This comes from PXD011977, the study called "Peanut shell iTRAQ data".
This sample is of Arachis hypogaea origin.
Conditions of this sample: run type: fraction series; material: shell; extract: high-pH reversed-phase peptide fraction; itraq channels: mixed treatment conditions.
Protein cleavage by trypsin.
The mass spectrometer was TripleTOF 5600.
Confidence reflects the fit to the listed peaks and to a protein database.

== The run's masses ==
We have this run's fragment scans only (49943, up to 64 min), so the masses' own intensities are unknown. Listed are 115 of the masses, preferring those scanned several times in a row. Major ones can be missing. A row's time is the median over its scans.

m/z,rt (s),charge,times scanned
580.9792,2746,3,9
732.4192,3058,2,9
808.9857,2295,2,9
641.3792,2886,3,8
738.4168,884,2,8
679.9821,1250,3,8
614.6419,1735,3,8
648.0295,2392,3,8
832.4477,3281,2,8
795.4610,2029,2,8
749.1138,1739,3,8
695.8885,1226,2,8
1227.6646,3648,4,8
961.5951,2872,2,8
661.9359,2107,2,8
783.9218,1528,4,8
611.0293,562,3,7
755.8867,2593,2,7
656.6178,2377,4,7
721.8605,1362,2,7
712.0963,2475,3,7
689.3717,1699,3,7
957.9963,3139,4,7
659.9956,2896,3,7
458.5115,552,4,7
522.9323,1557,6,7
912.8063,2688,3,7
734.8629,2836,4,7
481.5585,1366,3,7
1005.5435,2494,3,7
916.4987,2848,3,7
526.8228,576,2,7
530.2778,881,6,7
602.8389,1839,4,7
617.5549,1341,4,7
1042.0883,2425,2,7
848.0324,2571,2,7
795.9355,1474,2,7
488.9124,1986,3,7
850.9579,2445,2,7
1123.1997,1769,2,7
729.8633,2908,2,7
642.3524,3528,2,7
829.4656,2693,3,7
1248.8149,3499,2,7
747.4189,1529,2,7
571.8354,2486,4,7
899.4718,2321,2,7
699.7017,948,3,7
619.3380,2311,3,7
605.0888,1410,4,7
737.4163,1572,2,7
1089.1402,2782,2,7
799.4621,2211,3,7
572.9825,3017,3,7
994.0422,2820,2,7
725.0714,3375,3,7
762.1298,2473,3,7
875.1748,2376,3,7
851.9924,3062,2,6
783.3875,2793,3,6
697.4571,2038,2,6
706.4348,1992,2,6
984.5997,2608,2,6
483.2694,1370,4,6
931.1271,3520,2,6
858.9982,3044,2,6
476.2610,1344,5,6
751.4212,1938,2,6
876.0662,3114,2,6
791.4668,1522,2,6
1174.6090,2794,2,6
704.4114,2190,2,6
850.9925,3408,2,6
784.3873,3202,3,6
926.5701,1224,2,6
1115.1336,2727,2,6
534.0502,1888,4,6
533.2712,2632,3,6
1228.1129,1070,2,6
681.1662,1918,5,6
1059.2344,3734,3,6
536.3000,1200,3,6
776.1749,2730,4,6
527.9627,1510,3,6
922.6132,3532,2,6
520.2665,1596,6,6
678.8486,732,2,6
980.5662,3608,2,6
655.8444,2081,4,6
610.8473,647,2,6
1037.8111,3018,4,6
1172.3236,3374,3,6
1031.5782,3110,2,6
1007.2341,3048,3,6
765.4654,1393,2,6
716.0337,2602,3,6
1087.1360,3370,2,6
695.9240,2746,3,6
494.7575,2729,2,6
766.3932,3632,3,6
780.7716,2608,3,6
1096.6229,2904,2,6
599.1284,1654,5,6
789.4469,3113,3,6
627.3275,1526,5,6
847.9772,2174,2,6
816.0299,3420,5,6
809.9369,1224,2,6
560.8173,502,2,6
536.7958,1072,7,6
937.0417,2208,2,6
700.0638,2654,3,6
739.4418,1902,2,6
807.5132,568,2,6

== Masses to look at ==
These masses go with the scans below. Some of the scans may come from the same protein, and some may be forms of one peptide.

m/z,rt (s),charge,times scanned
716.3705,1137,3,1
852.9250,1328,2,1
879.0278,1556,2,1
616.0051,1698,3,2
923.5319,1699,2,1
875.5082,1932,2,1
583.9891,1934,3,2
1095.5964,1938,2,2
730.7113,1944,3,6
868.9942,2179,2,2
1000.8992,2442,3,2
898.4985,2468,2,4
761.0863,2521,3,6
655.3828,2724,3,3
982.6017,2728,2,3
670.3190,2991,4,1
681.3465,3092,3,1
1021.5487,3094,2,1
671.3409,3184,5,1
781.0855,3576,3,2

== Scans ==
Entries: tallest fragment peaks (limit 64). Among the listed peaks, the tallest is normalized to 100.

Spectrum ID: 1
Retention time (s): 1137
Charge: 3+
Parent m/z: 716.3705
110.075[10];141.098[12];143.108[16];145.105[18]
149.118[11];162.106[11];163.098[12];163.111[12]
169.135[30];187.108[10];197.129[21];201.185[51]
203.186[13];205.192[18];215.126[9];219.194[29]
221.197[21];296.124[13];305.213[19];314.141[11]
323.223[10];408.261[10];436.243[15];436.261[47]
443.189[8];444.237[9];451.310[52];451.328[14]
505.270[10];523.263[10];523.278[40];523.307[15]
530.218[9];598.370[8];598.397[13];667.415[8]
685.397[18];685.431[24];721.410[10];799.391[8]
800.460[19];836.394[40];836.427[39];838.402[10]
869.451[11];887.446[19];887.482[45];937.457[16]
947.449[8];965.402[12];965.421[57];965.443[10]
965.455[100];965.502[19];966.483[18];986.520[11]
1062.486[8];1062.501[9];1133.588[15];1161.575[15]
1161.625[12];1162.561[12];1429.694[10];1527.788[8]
Matched peaks: 451.310: y_1 +K(itraq8); 598.397: y_2 +F; 685.431: y_3 +S; 800.460: y_4 +N(deam); 887.482: y_5 +S; 444.237: y_5^2+; 1527.788: y_11; 436.261: b_1 +(itraq8)-M; 523.278: b_2 +S; 836.427: b_5 +PTD; 965.455: b_6 +E; 1062.501: b_7 +P; 1161.575: b_8 +V; 667.415: y_3-H2O; 869.451: y_5-H2O; 505.270: b_2-H2O; 947.449: b_6-H2O; 408.261: a_1; 937.457: a_6; 1133.588: a_8; 305.213: tag ion
Match: (itraq8)-MSPTDEPVVSN(deam)SFK(itraq8) (prob. 99%)

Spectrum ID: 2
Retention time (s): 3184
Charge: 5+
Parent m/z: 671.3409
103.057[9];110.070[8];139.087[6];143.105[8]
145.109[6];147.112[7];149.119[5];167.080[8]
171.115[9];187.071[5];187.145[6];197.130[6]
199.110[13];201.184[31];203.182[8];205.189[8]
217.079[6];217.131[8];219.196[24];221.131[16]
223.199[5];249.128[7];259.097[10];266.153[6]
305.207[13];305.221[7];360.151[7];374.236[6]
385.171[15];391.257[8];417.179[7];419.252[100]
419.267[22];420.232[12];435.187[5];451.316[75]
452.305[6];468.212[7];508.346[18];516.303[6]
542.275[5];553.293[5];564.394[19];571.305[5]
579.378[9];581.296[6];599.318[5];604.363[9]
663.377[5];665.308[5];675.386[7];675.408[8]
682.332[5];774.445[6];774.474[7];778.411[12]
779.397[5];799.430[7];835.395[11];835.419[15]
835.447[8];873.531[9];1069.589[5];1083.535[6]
Matched peaks: 451.316: y_1 +K(itraq8); 564.394: y_2 +I; 1069.589: y_6; 419.252: b_1 +(itraq8)-N; 516.303: b_2 +P; 663.377: b_3 +F; 778.411: b_4 +D; 835.419: b_5 +G; 1083.535: b_7 +FT; 391.257: a_1; 360.151: int(PFD); 385.171: int(PTGE); 435.187: int(TFAD)
Match: (itraq8)-NPFDGFTPSVPTGETLTFADENFIK(itraq8) (prob. 90%)

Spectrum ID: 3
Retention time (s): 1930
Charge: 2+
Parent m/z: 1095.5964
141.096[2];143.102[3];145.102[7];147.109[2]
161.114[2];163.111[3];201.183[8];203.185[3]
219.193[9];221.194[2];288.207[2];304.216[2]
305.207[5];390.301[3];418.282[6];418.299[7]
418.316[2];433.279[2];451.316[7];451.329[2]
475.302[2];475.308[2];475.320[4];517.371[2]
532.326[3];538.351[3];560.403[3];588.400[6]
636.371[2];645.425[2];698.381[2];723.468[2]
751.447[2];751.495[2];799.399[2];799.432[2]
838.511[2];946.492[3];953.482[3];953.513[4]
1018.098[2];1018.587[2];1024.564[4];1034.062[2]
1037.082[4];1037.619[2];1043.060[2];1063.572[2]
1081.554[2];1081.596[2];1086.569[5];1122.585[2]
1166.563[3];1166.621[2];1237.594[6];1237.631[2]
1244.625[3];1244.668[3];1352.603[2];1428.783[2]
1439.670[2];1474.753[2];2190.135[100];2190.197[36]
Matched peaks: 451.316: y_1 +K(itraq8); 538.351: y_2 +S; 698.381: y_3 +C(cam); 799.432: y_4 +T; 946.492: y_5 +F; 1166.563: y_7 +GY; 1237.631: y_8 +A; 1439.670: y_10 +SD; 418.299: b_1 +(itraq8)-L; 475.320: b_2 +G; 588.400: b_3 +I; 838.511: b_5 +YS; 953.513: b_6 +D; 1024.564: b_7 +A; 1081.596: b_8 +G; 1244.625: b_9 +Y; 1063.572: b_8-H2O; 1474.753: b_11-H2O; 390.301: a_1; 560.403: a_3; 1086.569: parent-H2O^2+; 2190.135: parent
Match: (itraq8)-LGIYSDAGYFTC(cam)SK(itraq8) (prob. 99%)

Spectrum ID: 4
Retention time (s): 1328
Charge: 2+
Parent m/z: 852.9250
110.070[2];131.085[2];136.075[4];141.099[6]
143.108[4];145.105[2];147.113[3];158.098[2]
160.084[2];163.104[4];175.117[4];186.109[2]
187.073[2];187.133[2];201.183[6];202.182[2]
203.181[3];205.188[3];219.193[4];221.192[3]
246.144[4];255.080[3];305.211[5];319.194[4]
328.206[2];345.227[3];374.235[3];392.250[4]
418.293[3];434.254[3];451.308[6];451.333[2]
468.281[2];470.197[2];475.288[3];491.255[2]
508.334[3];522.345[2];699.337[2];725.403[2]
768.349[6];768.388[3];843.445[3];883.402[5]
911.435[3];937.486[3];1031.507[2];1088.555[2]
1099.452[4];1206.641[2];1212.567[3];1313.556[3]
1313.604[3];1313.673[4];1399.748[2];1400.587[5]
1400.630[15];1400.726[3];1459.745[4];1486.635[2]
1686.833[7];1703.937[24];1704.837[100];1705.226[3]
Matched peaks: 175.117: y_1 +R; 345.227: y_3 +GI; 768.388: y_6 +MYE; 883.402: y_7 +D; 1099.452: y_9 +SE; 1212.567: y_10 +I; 1313.604: y_11 +T; 392.250: b_1 +(itraq8)-S; 937.486: b_6; 328.206: y_3-NH3; 475.288: b_2-H2O; 136.075: immonium Y
Match: (itraq8)-STISEDMYEGIR (prob. 90%)

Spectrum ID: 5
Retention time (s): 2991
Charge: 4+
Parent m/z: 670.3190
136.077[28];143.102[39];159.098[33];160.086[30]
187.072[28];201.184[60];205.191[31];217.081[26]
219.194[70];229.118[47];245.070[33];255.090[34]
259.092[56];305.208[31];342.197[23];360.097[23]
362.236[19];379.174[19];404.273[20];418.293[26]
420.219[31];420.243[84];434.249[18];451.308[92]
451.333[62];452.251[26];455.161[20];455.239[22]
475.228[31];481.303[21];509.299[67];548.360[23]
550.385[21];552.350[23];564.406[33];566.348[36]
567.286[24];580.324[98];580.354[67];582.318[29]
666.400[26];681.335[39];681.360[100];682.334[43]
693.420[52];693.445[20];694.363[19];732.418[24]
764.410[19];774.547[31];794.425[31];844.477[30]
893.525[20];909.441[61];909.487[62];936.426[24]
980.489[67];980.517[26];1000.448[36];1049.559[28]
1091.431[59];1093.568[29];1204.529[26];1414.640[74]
Matched peaks: 451.308: y_1 +K(itraq8); 566.348: y_2 +D; 1000.448: y_6; 420.243: b_1 +(itraq8)-D; 681.360: b_3 +FN; 794.425: b_4 +I; 909.441: b_5 +D; 980.489: b_6 +A; 1093.568: b_7 +L; 305.208: tag ion
Match: (itraq8)-DFNIDALLDEDLGDDM(ox)DK(itraq8) (prob. 90%)

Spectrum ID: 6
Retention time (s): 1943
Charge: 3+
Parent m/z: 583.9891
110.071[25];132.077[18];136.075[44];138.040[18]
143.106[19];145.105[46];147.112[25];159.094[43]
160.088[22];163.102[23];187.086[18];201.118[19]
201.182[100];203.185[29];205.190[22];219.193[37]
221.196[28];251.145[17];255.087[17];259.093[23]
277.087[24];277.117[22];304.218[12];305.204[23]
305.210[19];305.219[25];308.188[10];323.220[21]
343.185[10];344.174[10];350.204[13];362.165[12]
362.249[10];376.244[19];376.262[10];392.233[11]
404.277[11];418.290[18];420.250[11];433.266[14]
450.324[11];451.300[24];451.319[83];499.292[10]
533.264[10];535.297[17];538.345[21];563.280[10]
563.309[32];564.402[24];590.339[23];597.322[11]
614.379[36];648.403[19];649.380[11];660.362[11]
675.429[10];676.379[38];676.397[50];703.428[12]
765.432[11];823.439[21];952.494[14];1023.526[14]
Matched peaks: 451.319: y_1 +K(itraq8); 614.379: y_2 +Y; 563.309: b_4; 676.397: b_5 +I; 952.494: b_7 +FE; 1023.526: b_8 +A; 136.075: immonium Y; 305.210: tag ion
Match: (itraq8)-SGGGIFEALYK(itraq8) (prob. 98%)

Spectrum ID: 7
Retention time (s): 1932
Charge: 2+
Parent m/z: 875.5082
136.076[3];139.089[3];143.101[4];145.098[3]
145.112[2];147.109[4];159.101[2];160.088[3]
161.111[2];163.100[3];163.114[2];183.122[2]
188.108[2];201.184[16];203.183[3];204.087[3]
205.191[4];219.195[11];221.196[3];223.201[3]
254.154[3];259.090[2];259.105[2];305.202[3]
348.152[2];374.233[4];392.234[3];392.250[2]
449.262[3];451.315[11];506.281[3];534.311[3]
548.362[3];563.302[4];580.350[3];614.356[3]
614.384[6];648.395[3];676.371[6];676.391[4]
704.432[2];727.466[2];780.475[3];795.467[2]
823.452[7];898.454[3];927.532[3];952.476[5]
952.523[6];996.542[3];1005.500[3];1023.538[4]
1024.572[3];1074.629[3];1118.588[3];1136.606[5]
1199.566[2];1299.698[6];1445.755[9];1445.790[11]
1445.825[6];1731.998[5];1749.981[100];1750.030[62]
The same neutral mass as scan 6, in a different charge state and at about the same time. Shared peaks include scan 6's b_4, b_5, b_8, y_1 and y_2.
Matched peaks: 451.315: y_1 +K(itraq8); 614.384: y_2 +Y; 727.466: y_3 +L; 927.532: y_5 +EA; 1074.629: y_6 +F; 392.250: b_1 +(itraq8)-S; 449.262: b_2 +G; 506.281: b_3 +G; 563.302: b_4 +G; 676.391: b_5 +I; 823.452: b_6 +F; 952.523: b_7 +E; 1023.538: b_8 +A; 1136.606: b_9 +L; 1299.698: b_10 +Y; 614.356: y_8-NH3^2+; 648.395: a_5; 795.467: a_6; 136.076: immonium Y
Match: (itraq8)-SGGGIFEALYK(itraq8) (prob. 99%)

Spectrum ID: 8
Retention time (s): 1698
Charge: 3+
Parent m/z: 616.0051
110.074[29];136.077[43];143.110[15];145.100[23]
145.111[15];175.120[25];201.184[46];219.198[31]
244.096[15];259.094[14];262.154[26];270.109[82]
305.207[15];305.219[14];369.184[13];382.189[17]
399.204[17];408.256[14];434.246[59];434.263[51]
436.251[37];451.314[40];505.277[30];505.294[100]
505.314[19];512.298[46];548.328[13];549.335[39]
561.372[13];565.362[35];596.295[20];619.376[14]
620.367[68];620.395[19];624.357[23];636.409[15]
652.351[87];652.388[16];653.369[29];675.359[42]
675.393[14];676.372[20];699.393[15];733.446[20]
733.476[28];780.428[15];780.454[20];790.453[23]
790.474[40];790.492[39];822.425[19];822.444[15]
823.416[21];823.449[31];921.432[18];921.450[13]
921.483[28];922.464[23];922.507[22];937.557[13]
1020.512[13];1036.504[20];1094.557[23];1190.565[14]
Matched peaks: 451.314: y_1 +K(itraq8); 565.362: y_2 +N; 636.409: y_3 +A; 780.454: y_5 +GS; 436.251: b_1 +(itraq8)-M; 549.335: b_2 +I; 620.367: b_3 +A; 733.446: b_4 +L; 790.474: b_5 +G; 937.557: b_6 +F; 548.328: y_2-NH3; 619.376: y_3-NH3; 408.256: a_1
Match: (itraq8)-MIALGFEGSANK(itraq8) (prob. 99%)

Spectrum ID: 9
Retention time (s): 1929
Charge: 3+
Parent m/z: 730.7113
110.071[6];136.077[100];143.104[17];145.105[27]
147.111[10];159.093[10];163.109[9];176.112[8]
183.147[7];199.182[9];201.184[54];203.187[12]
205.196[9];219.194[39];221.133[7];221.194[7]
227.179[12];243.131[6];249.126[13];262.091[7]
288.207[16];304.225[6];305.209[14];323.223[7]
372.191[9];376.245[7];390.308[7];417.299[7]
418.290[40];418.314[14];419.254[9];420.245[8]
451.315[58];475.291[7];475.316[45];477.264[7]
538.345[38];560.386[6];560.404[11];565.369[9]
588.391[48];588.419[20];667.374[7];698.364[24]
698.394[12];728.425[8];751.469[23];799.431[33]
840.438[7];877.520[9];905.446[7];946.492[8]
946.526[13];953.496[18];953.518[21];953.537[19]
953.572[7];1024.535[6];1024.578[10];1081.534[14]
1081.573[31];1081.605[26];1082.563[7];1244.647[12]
Same neutral mass as scan 3, in a different charge state and at about the same time. Recurring here: that scan's b_7, b_8, b_9, y_1, y_2, y_3, y_4 and y_5.
Matched peaks: 451.315: y_1 +K(itraq8); 538.345: y_2 +S; 698.394: y_3 +C(cam); 799.431: y_4 +T; 946.492: y_5 +F; 418.290: b_1 +(itraq8)-L; 475.316: b_2 +G; 588.391: b_3 +I; 751.469: b_4 +Y; 953.518: b_6 +SD; 1024.578: b_7 +A; 1081.573: b_8 +G; 1244.647: b_9 +Y; 390.308: a_1; 560.404: a_3; 136.077: immonium Y; 305.209: tag ion
Match: (itraq8)-LGIYSDAGYFTC(cam)SK(itraq8) (prob. 99%)

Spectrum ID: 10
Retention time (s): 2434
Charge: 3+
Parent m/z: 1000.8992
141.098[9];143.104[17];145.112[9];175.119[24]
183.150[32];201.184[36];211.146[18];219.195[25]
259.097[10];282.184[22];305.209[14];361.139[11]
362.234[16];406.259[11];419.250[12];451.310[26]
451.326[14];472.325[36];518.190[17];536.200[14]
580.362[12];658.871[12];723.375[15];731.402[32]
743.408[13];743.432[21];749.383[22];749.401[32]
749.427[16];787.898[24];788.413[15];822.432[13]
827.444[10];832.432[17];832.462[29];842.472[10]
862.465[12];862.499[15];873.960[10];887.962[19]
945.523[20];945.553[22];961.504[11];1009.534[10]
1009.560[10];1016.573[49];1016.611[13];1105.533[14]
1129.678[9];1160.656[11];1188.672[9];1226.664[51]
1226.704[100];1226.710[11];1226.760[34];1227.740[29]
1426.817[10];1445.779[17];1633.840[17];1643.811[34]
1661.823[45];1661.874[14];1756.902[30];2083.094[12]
Matched peaks: 175.119: y_1 +R; 472.325: y_4 +ILA; 731.402: y_7 +GSD; 832.462: y_8 +T; 945.523: y_9 +L; 1016.573: y_10 +A; 1129.678: y_11 +I; 1226.710: y_12 +P; 1426.817: y_14 +SI; 362.234: b_1 +(itraq8)-G; 1188.672: b_8; 658.871: b_9^2+ +Q; 1445.779: b_10 +E; 723.375: b_10^2+; 787.898: b_11^2+ +E; 1661.823: b_12 +S; 887.962: b_13^2+ +I; 961.504: b_6-NH3; 1643.811: b_12-H2O; 822.432: b_12-H2O^2+; 1756.902: b_13-H2O; 1633.840: a_12; 282.184: int(PIA)
Match: (itraq8)-GFERPSPIQEESIPIALTGSDILAR (prob. 99%)

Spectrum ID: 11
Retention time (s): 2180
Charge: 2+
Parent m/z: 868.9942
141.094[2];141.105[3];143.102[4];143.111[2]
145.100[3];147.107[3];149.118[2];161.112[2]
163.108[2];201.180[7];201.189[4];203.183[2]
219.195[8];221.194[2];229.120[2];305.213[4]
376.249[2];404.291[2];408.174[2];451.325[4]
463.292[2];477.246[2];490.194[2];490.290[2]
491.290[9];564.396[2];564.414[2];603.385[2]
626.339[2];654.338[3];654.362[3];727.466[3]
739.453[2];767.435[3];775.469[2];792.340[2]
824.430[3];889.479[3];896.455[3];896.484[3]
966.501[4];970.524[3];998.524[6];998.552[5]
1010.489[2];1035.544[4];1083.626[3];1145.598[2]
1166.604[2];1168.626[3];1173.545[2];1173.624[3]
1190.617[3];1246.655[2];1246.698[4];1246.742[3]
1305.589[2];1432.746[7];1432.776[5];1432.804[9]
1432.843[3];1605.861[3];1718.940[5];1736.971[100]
Matched peaks: 564.396: y_2 +K(itraq8)L; 727.466: y_3 +Y; 1083.626: y_6 +LEN; 1246.698: y_7 +Y; 491.290: b_1 +(itraq8)-W; 654.362: b_2 +Y; 767.435: b_3 +L; 896.484: b_4 +E; 1605.861: b_7 +NYK(itraq8); 463.292: a_1; 739.453: a_3; 1736.971: parent; 305.213: tag ion
Match: (itraq8)-WYLENYK(itraq8)L (prob. 90%)

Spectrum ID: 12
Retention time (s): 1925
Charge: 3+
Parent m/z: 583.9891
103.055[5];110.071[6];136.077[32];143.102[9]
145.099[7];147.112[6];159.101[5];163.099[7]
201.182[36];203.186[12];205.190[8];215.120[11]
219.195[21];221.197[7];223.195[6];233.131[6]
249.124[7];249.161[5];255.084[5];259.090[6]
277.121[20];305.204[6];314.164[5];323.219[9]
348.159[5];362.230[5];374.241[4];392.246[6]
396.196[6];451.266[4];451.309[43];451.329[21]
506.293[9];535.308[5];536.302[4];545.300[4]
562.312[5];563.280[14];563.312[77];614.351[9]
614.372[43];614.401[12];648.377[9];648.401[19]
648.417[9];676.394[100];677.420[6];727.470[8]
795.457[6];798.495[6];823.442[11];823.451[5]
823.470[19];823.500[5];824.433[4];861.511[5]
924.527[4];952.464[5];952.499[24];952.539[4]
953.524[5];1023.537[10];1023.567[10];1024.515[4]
The same precursor as scan 6 and at about the same time. The peaks in common include that scan's b_4, b_5, b_7, b_8, y_1 and y_2.
Matched peaks: 451.309: y_1 +K(itraq8); 614.372: y_2 +Y; 727.470: y_3 +L; 798.495: y_4 +A; 392.246: b_1 +(itraq8)-S; 506.293: b_3 +GG; 563.312: b_4 +G; 676.394: b_5 +I; 823.470: b_6 +F; 952.499: b_7 +E; 1023.537: b_8 +A; 614.351: y_8-NH3^2+; 545.300: b_4-H2O; 648.401: a_5; 249.124: int(FE-CO); 277.121: int(FE); 348.159: int(FEA); 136.077: immonium Y
Match: (itraq8)-SGGGIFEALYK(itraq8) (prob. 99%)

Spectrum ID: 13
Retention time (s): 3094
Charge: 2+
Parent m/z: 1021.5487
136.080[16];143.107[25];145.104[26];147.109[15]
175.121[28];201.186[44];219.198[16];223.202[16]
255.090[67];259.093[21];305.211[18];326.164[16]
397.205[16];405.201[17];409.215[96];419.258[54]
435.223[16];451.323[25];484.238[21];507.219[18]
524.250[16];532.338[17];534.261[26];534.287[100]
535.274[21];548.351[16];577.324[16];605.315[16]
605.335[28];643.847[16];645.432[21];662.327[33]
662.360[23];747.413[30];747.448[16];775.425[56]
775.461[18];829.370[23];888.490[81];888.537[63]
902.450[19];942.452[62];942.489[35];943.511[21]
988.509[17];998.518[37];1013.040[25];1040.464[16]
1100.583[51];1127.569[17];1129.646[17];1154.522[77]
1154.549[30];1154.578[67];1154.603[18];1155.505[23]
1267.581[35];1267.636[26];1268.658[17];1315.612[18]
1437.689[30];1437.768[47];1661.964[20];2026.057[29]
Matched peaks: 175.121: y_1 +R; 409.215: y_3 +SF; 524.250: y_4 +D; 829.370: y_7 +ASF; 942.452: y_8 +L; 1154.549: y_10 +PD; 1267.636: y_11 +L; 419.258: b_1 +(itraq8)-N; 534.287: b_2 +D; 605.315: b_3 +A; 775.425: b_5 +GL; 1100.583: b_8 +LPD; 507.219: y_4-NH3; 1040.464: y_9-NH3; 577.324: a_3; 484.238: int(PDLAS); 305.211: tag ion
Match: (itraq8)-NDAGLLPDLASFDSFR (prob. 99%)

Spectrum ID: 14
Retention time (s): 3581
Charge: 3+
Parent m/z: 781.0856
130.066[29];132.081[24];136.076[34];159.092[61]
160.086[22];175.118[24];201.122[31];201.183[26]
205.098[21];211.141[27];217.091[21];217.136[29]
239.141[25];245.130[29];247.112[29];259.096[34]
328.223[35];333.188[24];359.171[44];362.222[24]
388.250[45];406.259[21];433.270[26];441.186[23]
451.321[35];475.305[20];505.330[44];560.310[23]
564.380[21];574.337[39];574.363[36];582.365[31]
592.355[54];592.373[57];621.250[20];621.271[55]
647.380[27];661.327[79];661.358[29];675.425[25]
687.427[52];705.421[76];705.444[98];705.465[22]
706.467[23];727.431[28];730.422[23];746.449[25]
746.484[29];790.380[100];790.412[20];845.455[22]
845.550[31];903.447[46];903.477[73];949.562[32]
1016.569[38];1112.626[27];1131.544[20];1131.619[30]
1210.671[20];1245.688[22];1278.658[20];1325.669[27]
Matched peaks: 175.118: y_1 +R; 333.188: y_3 +GT; 790.380: y_7; 903.477: y_8 +L; 1278.658: y_11 +FDI; 406.259: b_1 +(itraq8)-T; 505.330: b_2 +V; 592.355: b_3 +S; 705.444: b_4 +L; 949.562: b_6 +PF; 1210.671: b_8 +NF; 687.427: b_4-H2O; 359.171: int(PFN); 159.092: immonium W
Match: (itraq8)-TVSLPFNFDILEWAAGTR (prob. 99%)

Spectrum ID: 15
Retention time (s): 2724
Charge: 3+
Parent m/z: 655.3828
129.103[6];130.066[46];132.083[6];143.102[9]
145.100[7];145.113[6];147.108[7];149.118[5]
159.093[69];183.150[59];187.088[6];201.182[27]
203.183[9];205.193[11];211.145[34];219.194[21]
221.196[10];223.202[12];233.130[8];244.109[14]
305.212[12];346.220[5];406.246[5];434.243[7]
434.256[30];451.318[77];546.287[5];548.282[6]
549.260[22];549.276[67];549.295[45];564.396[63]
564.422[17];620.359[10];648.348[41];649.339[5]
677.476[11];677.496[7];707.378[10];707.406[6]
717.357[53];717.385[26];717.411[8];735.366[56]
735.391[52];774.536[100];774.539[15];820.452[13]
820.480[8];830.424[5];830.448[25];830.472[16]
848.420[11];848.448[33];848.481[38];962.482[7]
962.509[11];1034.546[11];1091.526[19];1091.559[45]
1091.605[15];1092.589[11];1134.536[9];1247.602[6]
Matched peaks: 451.318: y_1 +K(itraq8); 564.396: y_2 +L; 677.496: y_3 +L; 774.539: y_4 +P; 434.256: b_1 +(itraq8)-E; 549.276: b_2 +D; 648.348: b_3 +V; 735.391: b_4 +S; 848.481: b_5 +I; 1034.546: b_6 +W; 1091.559: b_7 +G; 717.385: b_4-H2O; 830.448: b_5-H2O; 620.359: a_3; 183.150: int(PL-CO); 211.145: int(PL); 244.109: int(WG); 159.093: immonium W; 305.212: tag ion
Match: (itraq8)-EDVSIWGVPLLK(itraq8) (prob. 99%)

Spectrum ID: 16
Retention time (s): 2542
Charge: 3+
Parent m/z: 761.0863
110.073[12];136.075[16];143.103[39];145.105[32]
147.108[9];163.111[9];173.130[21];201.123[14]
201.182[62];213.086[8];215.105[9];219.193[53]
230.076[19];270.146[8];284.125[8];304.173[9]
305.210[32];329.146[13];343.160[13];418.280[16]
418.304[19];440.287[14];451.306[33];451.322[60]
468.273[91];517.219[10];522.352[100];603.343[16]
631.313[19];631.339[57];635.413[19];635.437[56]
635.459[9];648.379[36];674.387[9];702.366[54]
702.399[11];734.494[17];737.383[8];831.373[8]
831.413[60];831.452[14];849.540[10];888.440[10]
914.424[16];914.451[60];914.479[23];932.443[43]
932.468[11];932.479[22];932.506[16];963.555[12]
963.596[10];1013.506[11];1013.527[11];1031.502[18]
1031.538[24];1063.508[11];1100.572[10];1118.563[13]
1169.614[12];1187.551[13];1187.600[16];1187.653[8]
Matched peaks: 451.322: y_1 +K(itraq8); 522.352: y_2 +A; 635.437: y_3 +L; 734.494: y_4 +V; 849.540: y_5 +D; 963.596: y_6 +N; 468.273: b_1 +(itraq8)-Y; 631.339: b_2 +Y; 702.366: b_3 +A; 831.413: b_4 +E; 932.468: b_5 +T; 1031.538: b_6 +V; 1118.563: b_7 +S; 914.451: b_5-H2O; 1013.527: b_6-H2O; 1100.572: b_7-H2O; 1187.600: b_8-H2O; 440.287: a_1; 603.343: a_2; 674.387: a_3; 173.130: int(TV-CO); 201.123: int(TV); 230.076: int(ND); 329.146: int(NDV); 343.160: int(LND); 136.075: immonium Y; 305.210: tag ion
Match: (itraq8)-YYAETVSSLNDVLAK(itraq8) (prob. 99%)

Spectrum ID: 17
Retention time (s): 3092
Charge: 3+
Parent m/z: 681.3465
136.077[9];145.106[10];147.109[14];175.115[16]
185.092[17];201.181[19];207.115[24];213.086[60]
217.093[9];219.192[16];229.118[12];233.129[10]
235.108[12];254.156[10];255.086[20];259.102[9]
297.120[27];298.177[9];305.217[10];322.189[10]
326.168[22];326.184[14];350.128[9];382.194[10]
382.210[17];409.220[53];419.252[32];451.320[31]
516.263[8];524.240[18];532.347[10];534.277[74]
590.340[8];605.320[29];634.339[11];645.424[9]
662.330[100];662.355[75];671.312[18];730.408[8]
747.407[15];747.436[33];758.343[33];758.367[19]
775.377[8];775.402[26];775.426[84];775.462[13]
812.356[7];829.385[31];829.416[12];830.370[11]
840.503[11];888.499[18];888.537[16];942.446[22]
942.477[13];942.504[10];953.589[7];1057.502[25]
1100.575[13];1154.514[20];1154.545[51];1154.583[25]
Same neutral mass as scan 13, in a different charge state and at about the same time. Recurring here: scan 13's b_3, b_5, b_8, y_1, y_3, y_4, y_7 and y_10.
Matched peaks: 175.115: y_1 +R; 322.189: y_2 +F; 409.220: y_3 +S; 524.240: y_4 +D; 671.312: y_5 +F; 758.343: y_6 +S; 829.385: y_7 +A; 942.477: y_8 +L; 1057.502: y_9 +D; 1154.545: y_10 +P; 419.252: b_1 +(itraq8)-N; 534.277: b_2 +D; 605.320: b_3 +A; 662.330: b_4 +G; 775.426: b_5 +L; 888.499: b_6 +L; 1100.575: b_8 +PD; 812.356: y_7-NH3; 516.263: b_2-H2O; 634.339: a_4; 185.092: int(PD-CO); 213.086: int(PD); 229.118: int(DL); 235.108: int(SF); 326.168: int(LPD)
Match: (itraq8)-NDAGLLPDLASFDSFR (prob. 99%)

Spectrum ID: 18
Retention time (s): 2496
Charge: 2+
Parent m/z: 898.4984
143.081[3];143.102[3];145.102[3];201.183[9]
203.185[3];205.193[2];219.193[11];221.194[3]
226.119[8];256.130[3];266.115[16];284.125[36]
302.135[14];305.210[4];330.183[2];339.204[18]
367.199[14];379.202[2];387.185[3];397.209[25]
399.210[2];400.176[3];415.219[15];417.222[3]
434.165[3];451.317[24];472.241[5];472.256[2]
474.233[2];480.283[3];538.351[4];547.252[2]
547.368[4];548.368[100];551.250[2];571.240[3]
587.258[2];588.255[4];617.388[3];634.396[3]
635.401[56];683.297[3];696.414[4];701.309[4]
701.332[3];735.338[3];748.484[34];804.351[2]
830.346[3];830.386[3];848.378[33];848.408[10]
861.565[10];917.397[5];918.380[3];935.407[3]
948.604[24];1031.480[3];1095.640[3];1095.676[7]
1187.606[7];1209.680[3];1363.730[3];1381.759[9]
Matched peaks: 451.317: y_1 +K(itraq8); 548.368: y_2 +P; 635.401: y_3 +S; 748.484: y_4 +L; 861.565: y_5 +L; 948.604: y_6 +S; 1095.676: y_7 +F; 1381.759: y_10 +GDN; 302.135: b_3 +(ac)-AST; 415.219: b_4 +L; 472.241: b_5 +G; 587.258: b_6 +D; 701.309: b_7 +N; 848.378: b_8 +F; 935.407: b_9 +S; 617.388: y_3-H2O; 1363.730: y_10-H2O; 284.125: b_3-H2O; 397.209: b_4-H2O; 683.297: b_7-H2O; 917.397: b_9-H2O; 918.380: b_9-NH3; 1031.480: b_10-NH3; 387.185: int(TLGD); 434.165: int(GDNF); 305.210: tag ion
Match: (ac)-ASTLGDNFSLLSPK(itraq8) (prob. 99%)

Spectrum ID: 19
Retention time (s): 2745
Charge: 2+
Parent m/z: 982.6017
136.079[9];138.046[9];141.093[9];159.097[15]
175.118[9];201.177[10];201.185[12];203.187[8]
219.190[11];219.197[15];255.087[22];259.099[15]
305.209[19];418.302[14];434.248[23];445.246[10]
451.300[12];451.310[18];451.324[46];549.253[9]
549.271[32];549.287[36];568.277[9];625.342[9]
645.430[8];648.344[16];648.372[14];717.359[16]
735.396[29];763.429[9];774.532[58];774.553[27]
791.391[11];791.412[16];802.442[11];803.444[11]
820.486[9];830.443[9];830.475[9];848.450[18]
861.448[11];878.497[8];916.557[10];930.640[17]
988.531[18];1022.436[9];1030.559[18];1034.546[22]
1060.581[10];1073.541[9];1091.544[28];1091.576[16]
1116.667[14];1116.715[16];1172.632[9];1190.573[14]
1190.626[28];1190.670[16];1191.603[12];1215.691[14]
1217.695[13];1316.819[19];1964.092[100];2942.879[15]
The same neutral mass as scan 15, in a different charge state and at about the same time. Recurring here: that scan's b_1, b_2, b_3, b_4, b_6, b_7, y_1 and y_4.
Matched peaks: 451.324: y_1 +K(itraq8); 774.532: y_4 +PLL; 930.640: y_6 +GV; 1116.715: y_7 +W; 1316.819: y_9 +SI; 434.248: b_1 +(itraq8)-E; 549.287: b_2 +D; 648.344: b_3 +V; 735.396: b_4 +S; 848.450: b_5 +I; 1034.546: b_6 +W; 1091.576: b_7 +G; 1190.626: b_8 +V; 717.359: b_4-H2O; 830.443: b_5-H2O; 1073.541: b_7-H2O; 1172.632: b_8-H2O
Match: (itraq8)-EDVSIWGVPLLK(itraq8) (prob. 99%)

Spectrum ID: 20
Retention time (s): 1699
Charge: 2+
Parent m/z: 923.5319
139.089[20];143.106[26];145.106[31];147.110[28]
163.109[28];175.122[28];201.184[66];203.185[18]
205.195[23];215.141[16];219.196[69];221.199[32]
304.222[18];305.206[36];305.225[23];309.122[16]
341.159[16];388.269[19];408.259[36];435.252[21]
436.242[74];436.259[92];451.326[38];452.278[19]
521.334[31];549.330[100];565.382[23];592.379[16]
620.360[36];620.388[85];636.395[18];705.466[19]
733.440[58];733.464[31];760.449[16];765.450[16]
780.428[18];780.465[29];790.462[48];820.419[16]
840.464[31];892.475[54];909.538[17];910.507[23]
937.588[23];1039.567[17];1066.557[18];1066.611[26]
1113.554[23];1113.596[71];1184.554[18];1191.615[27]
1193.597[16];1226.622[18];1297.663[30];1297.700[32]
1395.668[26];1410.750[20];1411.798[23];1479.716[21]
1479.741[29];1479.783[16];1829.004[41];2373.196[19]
Same neutral mass as scan 8, in a different charge state and at about the same time. The peaks in common include scan 8's b_1, b_2, b_4, y_1, y_3 and y_5.
Matched peaks: 451.326: y_1 +K(itraq8); 636.395: y_3 +AN; 780.465: y_5 +GS; 1113.596: y_8 +GFE; 1297.700: y_10 +AL; 436.259: b_1 +(itraq8)-M; 549.330: b_2 +I; 620.388: b_3 +A; 733.464: b_4 +L; 1066.611: b_7 +GFE; 892.475: y_6-NH3; 1039.567: y_7-NH3; 408.259: a_1; 521.334: a_2; 592.379: a_3; 705.466: a_4
Match: (itraq8)-MIALGFEGSANK(itraq8) (prob. 99%)

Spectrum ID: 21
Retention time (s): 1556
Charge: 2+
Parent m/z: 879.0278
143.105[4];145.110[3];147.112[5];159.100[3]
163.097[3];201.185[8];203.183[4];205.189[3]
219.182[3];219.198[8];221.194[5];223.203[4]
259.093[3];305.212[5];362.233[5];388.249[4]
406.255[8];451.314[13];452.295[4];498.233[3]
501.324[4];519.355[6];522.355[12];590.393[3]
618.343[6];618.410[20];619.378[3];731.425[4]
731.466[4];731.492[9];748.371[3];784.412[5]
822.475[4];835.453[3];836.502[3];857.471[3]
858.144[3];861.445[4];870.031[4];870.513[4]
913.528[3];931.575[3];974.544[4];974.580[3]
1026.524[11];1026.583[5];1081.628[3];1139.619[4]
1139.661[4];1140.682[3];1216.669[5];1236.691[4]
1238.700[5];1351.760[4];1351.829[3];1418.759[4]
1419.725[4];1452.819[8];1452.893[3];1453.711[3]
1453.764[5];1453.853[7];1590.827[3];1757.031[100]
Matched peaks: 451.314: y_1 +K(itraq8); 522.355: y_2 +A; 822.475: y_5 +GQD; 1139.619: y_8 +IFG; 1238.700: y_9 +V; 406.255: b_1 +(itraq8)-T; 519.355: b_2 +L; 618.410: b_3 +V; 731.492: b_4 +I; 619.378: y_3-H2O; 501.324: b_2-H2O; 974.580: b_7-H2O; 870.031: parent-H2O^2+; 870.513: parent-NH3^2+; 1757.031: parent; 305.212: tag ion
Match: (itraq8)-TLVIFGGQDAK(itraq8) (prob. 99%)

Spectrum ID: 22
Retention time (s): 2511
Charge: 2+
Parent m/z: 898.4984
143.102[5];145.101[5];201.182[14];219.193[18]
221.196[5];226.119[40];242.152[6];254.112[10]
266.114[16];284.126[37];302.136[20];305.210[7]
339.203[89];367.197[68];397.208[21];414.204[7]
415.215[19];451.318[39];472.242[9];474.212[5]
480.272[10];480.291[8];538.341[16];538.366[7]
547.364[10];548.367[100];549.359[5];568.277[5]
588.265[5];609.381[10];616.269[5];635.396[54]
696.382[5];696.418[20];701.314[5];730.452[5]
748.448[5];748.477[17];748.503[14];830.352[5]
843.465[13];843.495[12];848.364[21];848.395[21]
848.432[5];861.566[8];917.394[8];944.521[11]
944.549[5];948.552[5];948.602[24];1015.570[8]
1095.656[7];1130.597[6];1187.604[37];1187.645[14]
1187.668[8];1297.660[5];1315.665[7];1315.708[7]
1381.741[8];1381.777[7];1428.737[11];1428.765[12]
The same precursor as scan 18 and at about the same time. Recurring here: scan 18's y_1, y_2, y_3, y_4, y_5, y_6, y_7 and y_10.
Matched peaks: 451.318: y_1 +K(itraq8); 548.367: y_2 +P; 635.396: y_3 +S; 748.477: y_4 +L; 861.566: y_5 +L; 948.602: y_6 +S; 1095.656: y_7 +F; 1381.777: y_10 +GDN; 302.136: b_3 +(ac)-AST; 415.215: b_4 +L; 472.242: b_5 +G; 701.314: b_7 +DN; 848.364: b_8 +F; 284.126: b_3-H2O; 397.208: b_4-H2O; 830.352: b_8-H2O; 917.394: b_9-H2O; 305.210: tag ion
Match: (ac)-ASTLGDNFSLLSPK(itraq8) (prob. 99%)

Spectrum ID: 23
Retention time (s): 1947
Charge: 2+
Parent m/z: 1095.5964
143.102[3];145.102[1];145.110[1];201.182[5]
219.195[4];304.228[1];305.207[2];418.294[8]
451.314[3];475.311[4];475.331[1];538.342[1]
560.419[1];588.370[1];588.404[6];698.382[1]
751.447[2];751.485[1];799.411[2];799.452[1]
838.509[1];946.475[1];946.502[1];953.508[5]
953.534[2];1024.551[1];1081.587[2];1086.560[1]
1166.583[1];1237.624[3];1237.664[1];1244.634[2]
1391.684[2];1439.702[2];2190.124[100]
Same precursor as scan 3 and at about the same time. Recurring here: scan 3's b_9, y_1, y_2, y_3, y_5, y_7, y_8 and y_10.
Matched peaks: 451.314: y_1 +K(itraq8); 538.342: y_2 +S; 698.382: y_3 +C(cam); 946.502: y_5 +FT; 1166.583: y_7 +GY; 1237.624: y_8 +A; 1439.702: y_10 +SD; 418.294: b_1 +(itraq8)-L; 475.311: b_2 +G; 588.404: b_3 +I; 838.509: b_5 +YS; 953.534: b_6 +D; 1024.551: b_7 +A; 1081.587: b_8 +G; 1244.634: b_9 +Y; 1086.560: parent-H2O^2+
Match: (itraq8)-LGIYSDAGYFTC(cam)SK(itraq8) (prob. 99%)

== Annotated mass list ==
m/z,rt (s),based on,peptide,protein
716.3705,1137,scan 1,(itraq8)-MSPTDEPVVSN(deam)SFK(itraq8),CRAL-TRIO domain-containing protein (A0A445A6E5)
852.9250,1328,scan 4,(itraq8)-STISEDMYEGIR,3-hydroxyisobutyryl-CoA hydrolase (A0A445BA00)
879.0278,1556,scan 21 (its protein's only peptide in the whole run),(itraq8)-TLVIFGGQDAK(itraq8),ACB domain-containing protein (A0A445BKI9) (rests on one peptide)
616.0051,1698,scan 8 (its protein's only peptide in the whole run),(itraq8)-MIALGFEGSANK(itraq8),N(6)-L-threonylcarbamoyladenine synthase (A0A445DYR2) (rests on one peptide)
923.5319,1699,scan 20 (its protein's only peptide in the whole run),(itraq8)-MIALGFEGSANK(itraq8),N(6)-L-threonylcarbamoyladenine synthase (A0A445DYR2) (rests on one peptide)
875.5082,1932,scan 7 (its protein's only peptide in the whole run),(itraq8)-SGGGIFEALYK(itraq8),Complex III subunit 9 (A0A444YPJ4) (rests on one peptide)
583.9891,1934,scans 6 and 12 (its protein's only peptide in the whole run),(itraq8)-SGGGIFEALYK(itraq8),Complex III subunit 9 (A0A444YPJ4) (rests on one peptide)
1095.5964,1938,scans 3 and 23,(itraq8)-LGIYSDAGYFTC(cam)SK(itraq8),Alpha-galactosidase (A0A444ZKY7)
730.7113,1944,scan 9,(itraq8)-LGIYSDAGYFTC(cam)SK(itraq8),Alpha-galactosidase (A0A444ZKY7)
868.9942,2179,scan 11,(itraq8)-WYLENYK(itraq8)L,GDP-L-fucose synthase (A0A444ZK95)
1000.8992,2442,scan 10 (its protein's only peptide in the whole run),(itraq8)-GFERPSPIQEESIPIALTGSDILAR,RNA helicase (A0A445ABD6) (rests on one peptide)
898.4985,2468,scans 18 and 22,(ac)-ASTLGDNFSLLSPK(itraq8),UTP-monosaccharide-1-phosphate uridylyltransferase (A0A445BST8)
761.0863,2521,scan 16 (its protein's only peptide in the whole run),(itraq8)-YYAETVSSLNDVLAK(itraq8),16 kDa subunit of oxygen evolving system of photosystem II (A0A445EH87) (rests on one peptide)
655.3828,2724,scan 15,(itraq8)-EDVSIWGVPLLK(itraq8),CRAL-TRIO domain-containing protein (A0A445A6E5)
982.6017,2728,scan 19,(itraq8)-EDVSIWGVPLLK(itraq8),CRAL-TRIO domain-containing protein (A0A445A6E5)
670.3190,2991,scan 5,(itraq8)-DFNIDALLDEDLGDDM(ox)DK(itraq8),a variant or close relative of CRAL-TRIO domain-containing protein (A0A445A6E5)
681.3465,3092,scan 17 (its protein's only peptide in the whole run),(itraq8)-NDAGLLPDLASFDSFR,DYW domain-containing protein (A0A445CTG7) (rests on one peptide)
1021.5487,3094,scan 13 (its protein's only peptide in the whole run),(itraq8)-NDAGLLPDLASFDSFR,DYW domain-containing protein (A0A445CTG7) (rests on one peptide)
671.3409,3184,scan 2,(itraq8)-NPFDGFTPSVPTGETLTFADENFIK(itraq8),UTP-monosaccharide-1-phosphate uridylyltransferase (A0A445BST8)
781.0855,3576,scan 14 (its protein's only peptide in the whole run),(itraq8)-TVSLPFNFDILEWAAGTR,Phospholipase A(1) LCAT3 (A0A444ZQV9) (rests on one peptide)

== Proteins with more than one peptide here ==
- Scans 1, 5, 15 and 19: 3 peptides of CRAL-TRIO domain-containing protein (Ahy_B03g067310, A0A445A6E5) or of its close relatives.
- Scans 2, 18 and 22: 2 peptides of UTP-monosaccharide-1-phosphate uridylyltransferase (Ahy_A08g038181, A0A445BST8). These scans cover residues 2-15 and 82-106 of its 612 residues.